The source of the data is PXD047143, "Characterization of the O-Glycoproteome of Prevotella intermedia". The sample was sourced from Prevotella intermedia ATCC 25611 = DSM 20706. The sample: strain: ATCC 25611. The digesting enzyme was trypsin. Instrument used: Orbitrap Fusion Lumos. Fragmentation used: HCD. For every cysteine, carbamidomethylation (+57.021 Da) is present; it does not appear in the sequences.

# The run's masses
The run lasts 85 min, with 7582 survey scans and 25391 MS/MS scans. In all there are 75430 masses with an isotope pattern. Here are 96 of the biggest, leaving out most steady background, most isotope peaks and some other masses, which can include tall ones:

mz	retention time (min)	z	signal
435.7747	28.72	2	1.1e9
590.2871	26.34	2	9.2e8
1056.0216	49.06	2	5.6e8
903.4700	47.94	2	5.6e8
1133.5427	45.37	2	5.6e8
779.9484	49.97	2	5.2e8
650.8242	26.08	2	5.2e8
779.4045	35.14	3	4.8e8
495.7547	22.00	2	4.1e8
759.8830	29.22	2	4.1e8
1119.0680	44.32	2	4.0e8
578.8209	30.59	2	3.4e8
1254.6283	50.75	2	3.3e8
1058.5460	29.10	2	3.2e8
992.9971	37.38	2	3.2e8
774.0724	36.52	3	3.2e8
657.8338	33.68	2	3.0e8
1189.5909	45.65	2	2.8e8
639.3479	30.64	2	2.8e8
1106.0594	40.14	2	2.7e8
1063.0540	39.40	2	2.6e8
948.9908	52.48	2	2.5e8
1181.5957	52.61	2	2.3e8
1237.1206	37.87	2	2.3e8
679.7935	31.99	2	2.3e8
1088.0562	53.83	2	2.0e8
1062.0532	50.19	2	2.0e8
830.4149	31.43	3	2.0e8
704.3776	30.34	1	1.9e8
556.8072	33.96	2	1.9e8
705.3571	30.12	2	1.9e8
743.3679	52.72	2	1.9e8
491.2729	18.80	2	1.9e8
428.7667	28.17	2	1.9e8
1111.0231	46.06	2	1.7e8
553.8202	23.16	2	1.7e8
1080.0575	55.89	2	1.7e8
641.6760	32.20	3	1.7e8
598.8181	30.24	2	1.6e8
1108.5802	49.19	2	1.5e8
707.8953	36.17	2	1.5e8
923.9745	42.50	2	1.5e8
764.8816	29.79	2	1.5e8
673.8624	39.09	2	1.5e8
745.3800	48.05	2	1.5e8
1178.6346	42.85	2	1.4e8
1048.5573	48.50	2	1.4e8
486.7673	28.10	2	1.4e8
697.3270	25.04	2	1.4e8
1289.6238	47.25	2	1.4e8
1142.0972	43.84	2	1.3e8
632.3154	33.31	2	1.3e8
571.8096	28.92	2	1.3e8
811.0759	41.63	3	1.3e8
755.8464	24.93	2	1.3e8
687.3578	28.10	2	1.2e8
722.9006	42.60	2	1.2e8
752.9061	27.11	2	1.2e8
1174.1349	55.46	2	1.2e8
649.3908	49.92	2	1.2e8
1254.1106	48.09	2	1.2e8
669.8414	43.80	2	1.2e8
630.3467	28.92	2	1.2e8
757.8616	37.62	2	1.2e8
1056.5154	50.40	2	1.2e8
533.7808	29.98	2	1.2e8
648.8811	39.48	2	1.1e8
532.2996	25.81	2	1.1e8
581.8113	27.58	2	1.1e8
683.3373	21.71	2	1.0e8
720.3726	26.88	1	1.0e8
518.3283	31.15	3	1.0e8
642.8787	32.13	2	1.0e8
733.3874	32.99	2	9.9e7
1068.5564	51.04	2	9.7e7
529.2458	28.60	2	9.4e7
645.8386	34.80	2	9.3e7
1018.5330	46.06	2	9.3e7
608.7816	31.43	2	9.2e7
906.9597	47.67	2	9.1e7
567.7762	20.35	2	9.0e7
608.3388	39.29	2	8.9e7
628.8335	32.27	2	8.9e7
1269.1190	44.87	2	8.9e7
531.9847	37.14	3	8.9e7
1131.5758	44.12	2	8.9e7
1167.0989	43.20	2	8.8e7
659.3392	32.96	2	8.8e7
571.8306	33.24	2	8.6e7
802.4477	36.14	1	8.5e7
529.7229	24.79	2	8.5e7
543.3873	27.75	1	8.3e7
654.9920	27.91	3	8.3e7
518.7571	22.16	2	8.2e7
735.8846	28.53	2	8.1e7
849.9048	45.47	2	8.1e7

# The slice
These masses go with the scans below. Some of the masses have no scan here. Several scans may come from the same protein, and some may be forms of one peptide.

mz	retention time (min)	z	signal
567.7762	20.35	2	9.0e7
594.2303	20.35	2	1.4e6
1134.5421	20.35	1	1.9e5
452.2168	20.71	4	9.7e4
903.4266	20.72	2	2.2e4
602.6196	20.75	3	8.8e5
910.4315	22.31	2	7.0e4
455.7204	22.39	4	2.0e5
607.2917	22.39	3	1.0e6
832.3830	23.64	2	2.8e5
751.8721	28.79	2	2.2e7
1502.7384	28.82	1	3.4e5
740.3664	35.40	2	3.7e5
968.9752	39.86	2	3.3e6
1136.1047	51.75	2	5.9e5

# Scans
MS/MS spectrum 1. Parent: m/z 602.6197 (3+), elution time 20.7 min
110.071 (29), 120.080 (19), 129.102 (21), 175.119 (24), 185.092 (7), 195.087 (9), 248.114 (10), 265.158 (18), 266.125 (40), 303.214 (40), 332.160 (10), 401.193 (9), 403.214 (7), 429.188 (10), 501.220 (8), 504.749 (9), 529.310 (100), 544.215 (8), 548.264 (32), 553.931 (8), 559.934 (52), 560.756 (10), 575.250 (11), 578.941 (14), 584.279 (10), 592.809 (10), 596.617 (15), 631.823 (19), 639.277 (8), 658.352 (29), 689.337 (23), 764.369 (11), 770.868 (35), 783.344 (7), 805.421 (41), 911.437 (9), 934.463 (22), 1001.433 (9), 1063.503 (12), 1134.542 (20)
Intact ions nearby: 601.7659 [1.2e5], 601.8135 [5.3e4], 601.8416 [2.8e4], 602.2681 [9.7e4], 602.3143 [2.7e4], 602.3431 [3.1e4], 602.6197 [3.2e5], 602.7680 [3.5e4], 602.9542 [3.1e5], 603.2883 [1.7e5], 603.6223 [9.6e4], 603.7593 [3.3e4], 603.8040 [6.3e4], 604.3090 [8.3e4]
Matched peaks: 175.119 y1; 303.214 y2; 529.310 y4; 265.158 y4²⁺; 658.352 y5; 805.421 y6; 403.214 y6²⁺; 934.463 y7; 1063.503 y8; 1134.542 y9; 631.823 y10²⁺; 689.337 y11²⁺; 770.868 y12²⁺; 559.934 y13³⁺; 578.941 y14³⁺; 266.125 b3; 429.188 b4; 544.215 b5; 1001.433 b9; 501.220 b9²⁺; 639.277 b11²⁺; 248.114 b3-H2O; 401.193 a4; 596.617 precursor-H2O³⁺; 195.087 int GH; 110.071 imm. H; 120.080 imm. F
Rank 1: AGHYDKAEEFEPEKR - high, 99%
From: Trigger factor (tig, A0A2D3NDJ2)

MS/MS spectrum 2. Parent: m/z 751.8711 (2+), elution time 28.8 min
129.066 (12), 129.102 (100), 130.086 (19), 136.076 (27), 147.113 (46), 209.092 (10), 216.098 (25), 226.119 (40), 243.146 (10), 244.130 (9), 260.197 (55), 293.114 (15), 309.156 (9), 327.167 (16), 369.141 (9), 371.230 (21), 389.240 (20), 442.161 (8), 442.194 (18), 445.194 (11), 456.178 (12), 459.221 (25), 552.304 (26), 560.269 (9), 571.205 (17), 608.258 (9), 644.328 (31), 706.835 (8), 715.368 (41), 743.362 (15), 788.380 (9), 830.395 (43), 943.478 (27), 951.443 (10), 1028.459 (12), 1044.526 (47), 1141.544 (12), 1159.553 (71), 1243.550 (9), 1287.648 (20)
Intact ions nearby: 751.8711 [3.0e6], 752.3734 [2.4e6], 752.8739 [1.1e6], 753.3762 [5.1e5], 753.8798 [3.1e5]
Matched peaks: 147.113 y1; 260.197 y2; 389.240 y3; 552.304 y4; 715.368 y5; 830.395 y6; 943.478 y7; 1044.526 y8; 1159.553 y9; 1287.648 y10; 644.328 y10²⁺; 216.098 b2; 459.221 b4; 560.269 b5; 788.380 b7; 951.443 b8; 1243.550 b10; 129.102 y1-H2O; 130.086 y1-NH3; 371.230 y3-H2O; 1141.544 y9-H2O; 327.167 b3-NH3; 442.194 b4-NH3; 743.362 precursor-NH3²⁺; 243.146 int NK; 244.130 int KD; 293.114 int YE; 442.161 int DYY; 445.194 int DTID; 456.178 int YYE; 571.205 int DYYE; 136.076 imm. Y
Rank 1: TNKDTIDYYEIK - high, 99%
From: Trigger factor (tig, A0A2D3NDJ2)

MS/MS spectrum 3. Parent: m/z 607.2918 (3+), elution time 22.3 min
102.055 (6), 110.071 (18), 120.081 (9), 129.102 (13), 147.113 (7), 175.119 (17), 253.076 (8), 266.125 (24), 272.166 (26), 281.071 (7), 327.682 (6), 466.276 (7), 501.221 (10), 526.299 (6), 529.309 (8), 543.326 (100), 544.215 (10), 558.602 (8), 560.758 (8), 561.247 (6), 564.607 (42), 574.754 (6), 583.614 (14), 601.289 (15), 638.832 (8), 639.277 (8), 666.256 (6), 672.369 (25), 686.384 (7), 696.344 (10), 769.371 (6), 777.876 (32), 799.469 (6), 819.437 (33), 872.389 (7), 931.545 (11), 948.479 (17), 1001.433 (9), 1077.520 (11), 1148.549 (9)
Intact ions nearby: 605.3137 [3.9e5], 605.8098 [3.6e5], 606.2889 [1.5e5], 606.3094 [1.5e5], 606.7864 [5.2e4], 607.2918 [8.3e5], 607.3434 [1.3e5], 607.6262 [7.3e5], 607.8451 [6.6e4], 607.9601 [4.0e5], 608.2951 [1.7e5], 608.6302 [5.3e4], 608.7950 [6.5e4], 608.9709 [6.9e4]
Compared with scan 1, the neutral mass is about 14.02 Da heavier. Recurring here: that scan's b3, b5, b9, b9²⁺, b11²⁺ and y1. Moved by the same mass, divided by the ion's charge: scan 1's y4 to 543.326, y4²⁺ to 272.166, y5 to 672.369, y6 to 819.437, y7 to 948.479.
Matched peaks: 175.119 y1; 543.326 y4; 272.166 y4²⁺; 672.369 y5; 819.437 y6; 948.479 y7; 1077.520 y8; 1148.549 y9; 638.832 y10²⁺; 696.344 y11²⁺; 777.876 y12²⁺; 564.607 y13³⁺; 583.614 y14³⁺; 266.125 b3; 544.215 b5; 872.389 b8; 1001.433 b9; 501.221 b9²⁺; 574.754 b10²⁺; 639.277 b11²⁺; 526.299 y4-NH3; 327.682 y5-H2O²⁺; 601.289 precursor-H2O³⁺; 102.055 imm. E; 110.071 imm. H; 120.081 imm. F
Rank 1: AGHYDKAEEFEPE(me)KR - fairly high, 85% or anything else - very low, 15%
From: Trigger factor (tig, A0A2D3NDJ2)

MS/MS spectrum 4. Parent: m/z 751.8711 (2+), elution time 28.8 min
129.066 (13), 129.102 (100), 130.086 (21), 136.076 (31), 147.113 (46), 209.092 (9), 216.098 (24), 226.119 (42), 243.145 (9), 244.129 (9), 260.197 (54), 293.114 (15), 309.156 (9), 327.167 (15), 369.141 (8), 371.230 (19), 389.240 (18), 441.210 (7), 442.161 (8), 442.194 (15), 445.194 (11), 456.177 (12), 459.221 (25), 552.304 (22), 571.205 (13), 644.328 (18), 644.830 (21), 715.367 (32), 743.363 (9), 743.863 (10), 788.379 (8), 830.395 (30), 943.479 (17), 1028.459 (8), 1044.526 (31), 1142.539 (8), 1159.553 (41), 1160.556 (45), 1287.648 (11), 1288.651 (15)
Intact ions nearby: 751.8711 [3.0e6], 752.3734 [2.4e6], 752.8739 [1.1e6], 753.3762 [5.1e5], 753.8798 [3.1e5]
Same precursor as scan 2 and at about the same time. Recurring here: scan 2's y4, y5, y6, y7, y8, y9, y10 and y10²⁺.
Matched peaks: 147.113 y1; 260.197 y2; 389.240 y3; 552.304 y4; 715.367 y5; 830.395 y6; 943.479 y7; 1044.526 y8; 1159.553 y9; 1287.648 y10; 644.328 y10²⁺; 216.098 b2; 459.221 b4; 788.379 b7; 129.102 y1-H2O; 130.086 y1-NH3; 371.230 y3-H2O; 327.167 b3-NH3; 441.210 b4-H2O; 442.194 b4-NH3; 743.363 precursor-NH3²⁺; 243.145 int NK; 244.129 int KD; 293.114 int YE; 442.161 int DYY; 445.194 int DTID; 456.177 int YYE; 571.205 int DYYE; 136.076 imm. Y; 644.830 y10²⁺ isotope; 743.863 precursor-NH3²⁺ isotope; 1160.556 y9 isotope; 1288.651 y10 isotope
Rank 1: TNKDTIDYYEIK - high, 99%
From: Trigger factor (tig, A0A2D3NDJ2)

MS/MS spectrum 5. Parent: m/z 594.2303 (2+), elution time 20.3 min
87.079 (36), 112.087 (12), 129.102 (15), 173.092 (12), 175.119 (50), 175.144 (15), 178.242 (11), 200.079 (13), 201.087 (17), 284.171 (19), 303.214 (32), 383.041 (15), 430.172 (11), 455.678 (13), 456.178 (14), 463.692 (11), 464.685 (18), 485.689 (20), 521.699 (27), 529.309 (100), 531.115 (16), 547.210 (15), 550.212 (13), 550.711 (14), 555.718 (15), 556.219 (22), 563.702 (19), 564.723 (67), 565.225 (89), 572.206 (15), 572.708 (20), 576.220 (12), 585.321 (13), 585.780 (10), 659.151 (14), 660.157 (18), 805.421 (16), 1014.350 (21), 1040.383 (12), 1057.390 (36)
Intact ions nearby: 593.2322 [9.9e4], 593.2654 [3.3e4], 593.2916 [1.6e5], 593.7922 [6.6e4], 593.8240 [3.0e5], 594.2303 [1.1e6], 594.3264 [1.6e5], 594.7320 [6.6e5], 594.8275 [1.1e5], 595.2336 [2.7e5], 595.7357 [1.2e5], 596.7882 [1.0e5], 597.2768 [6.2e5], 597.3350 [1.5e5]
Against scan 1, this peptide measures about 618.39 Da lighter. The peaks in common include scan 1's y1, y2, y4 and y6. Moved by the same mass: scan 1's b9 to 383.041 (b3 here).
Matched peaks: 175.119 y1; 303.214 y2; 529.309 y4; 805.421 y6; 201.087 b2; 383.041 b3; 659.151 b5; 173.092 a2; 112.087 imm. R-NH3
Rank 1: AEEFEPEKR plus an iron(III) ion in place of three protons (+52.911 Da), site not determined - fairly high, 90%
From: Trigger factor (tig, A0A2D3NDJ2)

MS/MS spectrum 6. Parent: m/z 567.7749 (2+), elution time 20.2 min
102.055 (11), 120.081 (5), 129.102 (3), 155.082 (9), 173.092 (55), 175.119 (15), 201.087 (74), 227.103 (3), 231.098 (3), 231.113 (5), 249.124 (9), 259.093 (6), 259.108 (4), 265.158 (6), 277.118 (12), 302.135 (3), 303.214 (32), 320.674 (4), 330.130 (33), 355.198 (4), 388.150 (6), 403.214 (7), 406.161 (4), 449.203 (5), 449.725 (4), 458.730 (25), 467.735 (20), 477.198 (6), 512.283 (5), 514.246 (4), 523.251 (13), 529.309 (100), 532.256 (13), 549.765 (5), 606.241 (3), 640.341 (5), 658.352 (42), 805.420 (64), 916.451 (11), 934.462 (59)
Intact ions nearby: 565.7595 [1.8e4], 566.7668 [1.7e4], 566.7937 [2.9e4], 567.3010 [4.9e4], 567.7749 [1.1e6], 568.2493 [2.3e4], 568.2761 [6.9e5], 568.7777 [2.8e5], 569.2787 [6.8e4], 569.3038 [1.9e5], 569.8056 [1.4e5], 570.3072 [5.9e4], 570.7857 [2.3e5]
Relative to scan 5, the neutral mass is about 52.91 Da lighter. The peaks in common include that scan's b2, y1, y2, y4 and y6. Moved by the same mass: that scan's b3 to 330.130, b5 to 606.241.
Matched peaks: 175.119 y1; 303.214 y2; 529.309 y4; 265.158 y4²⁺; 658.352 y5; 805.420 y6; 403.214 y6²⁺; 934.462 y7; 467.735 y7²⁺; 532.256 y8²⁺; 201.087 b2; 330.130 b3; 477.198 b4; 606.241 b5; 512.283 y4-NH3; 640.341 y5-H2O; 320.674 y5-H2O²⁺; 916.451 y7-H2O; 458.730 y7-H2O²⁺; 523.251 y8-H2O²⁺; 173.092 a2; 302.135 a3; 449.203 a4; 227.103 int EP; 231.098 int EE-CO; 249.124 int EF-CO; 259.093 int EE; 259.108 int EF-H2O; 277.118 int EF; 355.198 int PEK; 388.150 int EEF-H2O; 406.161 int EEF; 102.055 imm. E; 120.081 imm. F
Rank 1: AEEFEPEKR - high, 99%
From: Trigger factor (tig, A0A2D3NDJ2)

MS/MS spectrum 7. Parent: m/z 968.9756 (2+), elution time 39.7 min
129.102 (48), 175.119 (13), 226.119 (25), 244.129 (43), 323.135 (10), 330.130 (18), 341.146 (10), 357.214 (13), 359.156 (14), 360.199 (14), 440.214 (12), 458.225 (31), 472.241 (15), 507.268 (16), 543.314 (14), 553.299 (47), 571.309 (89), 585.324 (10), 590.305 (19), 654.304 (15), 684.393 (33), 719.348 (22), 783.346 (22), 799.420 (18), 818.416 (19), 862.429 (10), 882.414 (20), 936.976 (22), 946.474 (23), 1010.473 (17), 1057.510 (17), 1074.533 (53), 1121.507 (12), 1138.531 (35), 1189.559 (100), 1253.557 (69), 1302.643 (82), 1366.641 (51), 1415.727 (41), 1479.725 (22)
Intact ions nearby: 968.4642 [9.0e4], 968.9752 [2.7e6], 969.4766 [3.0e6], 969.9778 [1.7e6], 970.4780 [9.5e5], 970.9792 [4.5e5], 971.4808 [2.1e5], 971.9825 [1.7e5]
Matched peaks: 175.119 y1; 360.199 y3; 507.268 y4; 654.304 y5; 783.346 y6; 882.414 y7; 1010.473 y8; 1138.531 y9; 1253.557 y10; 1366.641 y11; 1479.725 y12; 330.130 b3; 458.225 b4; 571.309 b5; 684.393 b6; 799.420 b7; 590.305 y5-CH4SO; 719.348 y6-CH4SO; 818.416 y7-CH4SO; 946.474 y8-CH4SO; 1074.533 y9-CH4SO; 1121.507 y9-NH3; 1189.559 y10-CH4SO; 1302.643 y11-CH4SO; 1415.727 y12-CH4SO; 440.214 b4-H2O; 553.299 b5-H2O; 543.314 a5; 936.976 precursor-CH4SO²⁺; 244.129 int DK; 357.214 int DKL; 359.156 int DDK; 472.241 int DDKL
Rank 1: VDDKLIDQQVEM(ox)FANR - high, 99%
From: Trigger factor (tig, A0A2D3NDJ2)

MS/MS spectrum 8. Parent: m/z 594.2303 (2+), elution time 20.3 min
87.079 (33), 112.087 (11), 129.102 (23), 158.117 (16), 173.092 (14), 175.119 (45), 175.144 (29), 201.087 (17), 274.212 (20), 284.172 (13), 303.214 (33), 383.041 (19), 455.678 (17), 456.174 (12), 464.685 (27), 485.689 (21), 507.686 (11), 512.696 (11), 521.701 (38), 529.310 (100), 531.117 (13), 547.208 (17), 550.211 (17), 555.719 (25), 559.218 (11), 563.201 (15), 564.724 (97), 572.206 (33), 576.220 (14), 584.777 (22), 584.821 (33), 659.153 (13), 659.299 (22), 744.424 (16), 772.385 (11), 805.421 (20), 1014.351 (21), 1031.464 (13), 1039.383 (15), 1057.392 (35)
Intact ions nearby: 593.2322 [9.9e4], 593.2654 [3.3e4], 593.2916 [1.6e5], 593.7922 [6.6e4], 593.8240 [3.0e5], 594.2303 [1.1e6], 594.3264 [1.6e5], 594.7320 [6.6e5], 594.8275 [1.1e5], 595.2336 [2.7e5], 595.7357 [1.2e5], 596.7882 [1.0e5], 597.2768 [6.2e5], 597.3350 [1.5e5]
The same precursor as scan 5 and at about the same time. Shared peaks include scan 5's b2, b3, b5, y1, y2, y4 and y6.
Matched peaks: 175.119 y1; 303.214 y2; 529.310 y4; 805.421 y6; 201.087 b2; 383.041 b3; 659.153 b5; 173.092 a2; 112.087 imm. R-NH3
Rank 1: AEEFEPEKR, carrying an iron(III) ion in place of three protons (+52.911 Da) at an undetermined site - fairly high, 90%
From: Trigger factor (tig, A0A2D3NDJ2)

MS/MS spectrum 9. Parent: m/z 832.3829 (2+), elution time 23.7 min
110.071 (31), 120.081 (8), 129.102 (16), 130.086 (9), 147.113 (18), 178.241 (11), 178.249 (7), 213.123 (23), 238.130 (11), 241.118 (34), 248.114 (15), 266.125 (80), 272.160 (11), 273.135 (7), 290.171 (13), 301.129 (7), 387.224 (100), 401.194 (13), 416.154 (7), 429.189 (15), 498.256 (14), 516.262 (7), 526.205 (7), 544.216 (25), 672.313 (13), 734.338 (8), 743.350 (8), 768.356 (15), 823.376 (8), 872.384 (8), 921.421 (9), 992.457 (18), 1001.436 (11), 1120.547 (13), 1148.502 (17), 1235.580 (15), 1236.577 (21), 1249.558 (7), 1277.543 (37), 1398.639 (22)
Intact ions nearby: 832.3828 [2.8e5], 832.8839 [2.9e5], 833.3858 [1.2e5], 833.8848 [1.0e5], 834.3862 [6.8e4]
Relative to scan 3, the neutral mass is about 156.10 Da lighter. Shared peaks include that scan's b3, b5, b8 and b9. Moved by the same mass: scan 3's y4 to 387.224 (y3 here), y5 to 516.262 (y4 here), y8 to 921.421 (y7 here), y9 to 992.457 (y8 here).
Matched peaks: 147.113 y1; 290.171 y2; 387.224 y3; 516.262 y4; 921.421 y7; 992.457 y8; 1120.547 y9; 1235.580 y10; 1398.639 y11; 768.356 y12²⁺; 266.125 b3; 429.189 b4; 544.216 b5; 672.313 b6; 743.350 b7; 872.384 b8; 1001.436 b9; 1148.502 b10; 1277.543 b11; 129.102 y1-H2O; 130.086 y1-NH3; 272.160 y2-H2O; 498.256 y4-H2O; 248.114 b3-H2O; 526.205 b5-H2O; 238.130 a3; 401.194 a4; 823.376 precursor-H2O²⁺; 213.123 int PE(me)-CO; 241.118 int PE(me); 273.135 int HY-CO; 301.129 int HY; 416.154 int HYD; 110.071 imm. H; 120.081 imm. F; 1236.577 y10 isotope
Rank 1: AGHYDKAEEFEPE(me)K - fairly high, 90%
From: Trigger factor (tig, A0A2D3NDJ2)

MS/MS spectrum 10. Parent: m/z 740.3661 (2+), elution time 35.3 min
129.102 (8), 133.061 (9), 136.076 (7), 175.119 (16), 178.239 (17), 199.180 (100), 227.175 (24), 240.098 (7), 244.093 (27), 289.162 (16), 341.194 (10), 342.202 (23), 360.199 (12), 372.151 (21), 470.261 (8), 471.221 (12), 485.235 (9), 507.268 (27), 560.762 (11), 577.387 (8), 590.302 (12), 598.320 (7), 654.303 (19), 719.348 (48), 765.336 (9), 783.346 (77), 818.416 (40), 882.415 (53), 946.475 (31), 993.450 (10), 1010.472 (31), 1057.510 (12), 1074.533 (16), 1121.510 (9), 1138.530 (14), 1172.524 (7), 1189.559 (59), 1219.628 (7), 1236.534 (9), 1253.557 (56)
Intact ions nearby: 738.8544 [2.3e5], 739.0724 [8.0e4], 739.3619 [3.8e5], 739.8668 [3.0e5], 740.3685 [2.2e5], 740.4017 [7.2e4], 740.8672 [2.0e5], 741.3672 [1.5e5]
Relative to scan 7, this peptide measures about 457.22 Da lighter. The peaks in common include scan 7's y3, y4, y5, y6, y7, y8, y9 and y10. Shifted by that mass: scan 7's b6 to 227.175 (b2 here), b7 to 342.202 (b3 here).
Matched peaks: 175.119 y1; 289.162 y2; 360.199 y3; 507.268 y4; 654.303 y5; 783.346 y6; 882.415 y7; 1010.472 y8; 1138.530 y9; 1253.557 y10; 227.175 b2; 342.202 b3; 470.261 b4; 598.320 b5; 590.302 y5-CH4SO; 719.348 y6-CH4SO; 765.336 y6-H2O; 818.416 y7-CH4SO; 946.475 y8-CH4SO; 993.450 y8-NH3; 1074.533 y9-CH4SO; 1121.510 y9-NH3; 560.762 y9-H2O²⁺; 1189.559 y10-CH4SO; 1236.534 y10-NH3; 199.180 a2; 244.093 int DQ; 372.151 int DQQ; 471.221 int DQQV; 485.235 int IDQQ
Rank 1: LIDQQVEM(ox)FANR - high, 99%
From: Trigger factor (tig, A0A2D3NDJ2)

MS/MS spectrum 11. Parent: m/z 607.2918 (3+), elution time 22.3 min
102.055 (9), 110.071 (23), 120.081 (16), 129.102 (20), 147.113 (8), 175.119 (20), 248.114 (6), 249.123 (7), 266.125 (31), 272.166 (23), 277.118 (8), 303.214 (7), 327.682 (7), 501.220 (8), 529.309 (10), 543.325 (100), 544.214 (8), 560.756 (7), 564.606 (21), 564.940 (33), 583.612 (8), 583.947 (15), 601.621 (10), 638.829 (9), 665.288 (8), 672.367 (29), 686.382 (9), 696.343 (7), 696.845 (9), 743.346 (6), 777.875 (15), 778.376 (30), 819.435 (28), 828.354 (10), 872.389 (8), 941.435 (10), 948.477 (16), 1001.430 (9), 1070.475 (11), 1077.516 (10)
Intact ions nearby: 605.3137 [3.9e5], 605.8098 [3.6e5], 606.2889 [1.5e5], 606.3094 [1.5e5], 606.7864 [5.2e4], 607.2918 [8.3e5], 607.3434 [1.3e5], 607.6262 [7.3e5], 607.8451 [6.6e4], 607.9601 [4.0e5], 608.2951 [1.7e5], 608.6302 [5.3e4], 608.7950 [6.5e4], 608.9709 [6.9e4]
The same precursor as scan 3 and at about the same time. Recurring here: scan 3's y6, y7, y8, y10²⁺, y11²⁺, y12²⁺, y13³⁺ and y14³⁺.
Matched peaks: 175.119 y1; 303.214 y2; 543.325 y4; 272.166 y4²⁺; 672.367 y5; 819.435 y6; 948.477 y7; 1077.516 y8; 638.829 y10²⁺; 696.343 y11²⁺; 777.875 y12²⁺; 564.606 y13³⁺; 583.612 y14³⁺; 266.125 b3; 544.214 b5; 743.346 b7; 872.389 b8; 1001.430 b9; 501.220 b9²⁺; 327.682 y5-H2O²⁺; 248.114 b3-H2O; 601.621 precursor-NH3³⁺; 249.123 int EF-CO; 277.118 int EF; 102.055 imm. E; 110.071 imm. H; 120.081 imm. F; 564.940 y13³⁺ isotope; 583.947 y14³⁺ isotope; 696.845 y11²⁺ isotope
Rank 1: AGHYDKAEEFEPE(me)KR - fairly high, 85% or anything else - very low, 15%
From: Trigger factor (tig, A0A2D3NDJ2)

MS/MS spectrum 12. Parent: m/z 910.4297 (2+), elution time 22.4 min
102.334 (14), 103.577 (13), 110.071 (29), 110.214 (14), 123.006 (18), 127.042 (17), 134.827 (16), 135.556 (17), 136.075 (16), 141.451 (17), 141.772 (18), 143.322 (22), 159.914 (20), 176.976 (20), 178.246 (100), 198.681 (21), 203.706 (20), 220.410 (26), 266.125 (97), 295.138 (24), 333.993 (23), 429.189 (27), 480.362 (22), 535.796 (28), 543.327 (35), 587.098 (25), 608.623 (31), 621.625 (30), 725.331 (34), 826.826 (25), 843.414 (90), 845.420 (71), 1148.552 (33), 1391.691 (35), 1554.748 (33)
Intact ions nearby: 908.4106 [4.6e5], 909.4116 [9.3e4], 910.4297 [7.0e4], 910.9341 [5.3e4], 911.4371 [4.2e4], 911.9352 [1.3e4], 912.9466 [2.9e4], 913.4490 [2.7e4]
Matched peaks: 543.327 y4; 1148.552 y9; 1391.691 y11; 1554.748 y12; 266.125 b3; 429.189 b4; 725.331 b7-H2O; 110.071 imm. H; 136.075 imm. Y
Rank 1: AGHYDKAEEFEPE(me)KR - very low, 35% or anything else - medium, 65%
From: Trigger factor (tig, A0A2D3NDJ2), if the peptide is right

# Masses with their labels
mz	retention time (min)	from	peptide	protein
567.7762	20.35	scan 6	AEEFEPEKR	tig
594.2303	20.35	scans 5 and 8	AEEFEPEKR + an iron(III) ion in place of three protons (+52.911 Da) (site open)	tig
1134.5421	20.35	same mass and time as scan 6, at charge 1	AEEFEPEKR	tig
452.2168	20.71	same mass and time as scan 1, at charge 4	AGHYDKAEEFEPEKR	tig
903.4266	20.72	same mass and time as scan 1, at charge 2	AGHYDKAEEFEPEKR	tig
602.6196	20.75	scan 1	AGHYDKAEEFEPEKR	tig
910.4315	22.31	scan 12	AGHYDKAEEFEPE(me)KR (only a guess)	tig, if the peptide is right
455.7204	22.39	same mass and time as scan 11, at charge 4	AGHYDKAEEFEPE(me)KR	tig
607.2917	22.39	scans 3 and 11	AGHYDKAEEFEPE(me)KR	tig
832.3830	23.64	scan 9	AGHYDKAEEFEPE(me)K	tig
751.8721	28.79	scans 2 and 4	TNKDTIDYYEIK	tig
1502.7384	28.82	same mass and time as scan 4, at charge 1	TNKDTIDYYEIK	tig
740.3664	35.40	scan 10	LIDQQVEM(ox)FANR	tig
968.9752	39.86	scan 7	VDDKLIDQQVEM(ox)FANR	tig
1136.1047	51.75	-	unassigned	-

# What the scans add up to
- Scans 1, 2, 3, 4, 5, 6, 7, 8, 9, 10 and 11: 6 peptides of Trigger factor (tig, A0A2D3NDJ2). These scans cover residues 124-166 of its 480 residues. Scan 12 may belong here too.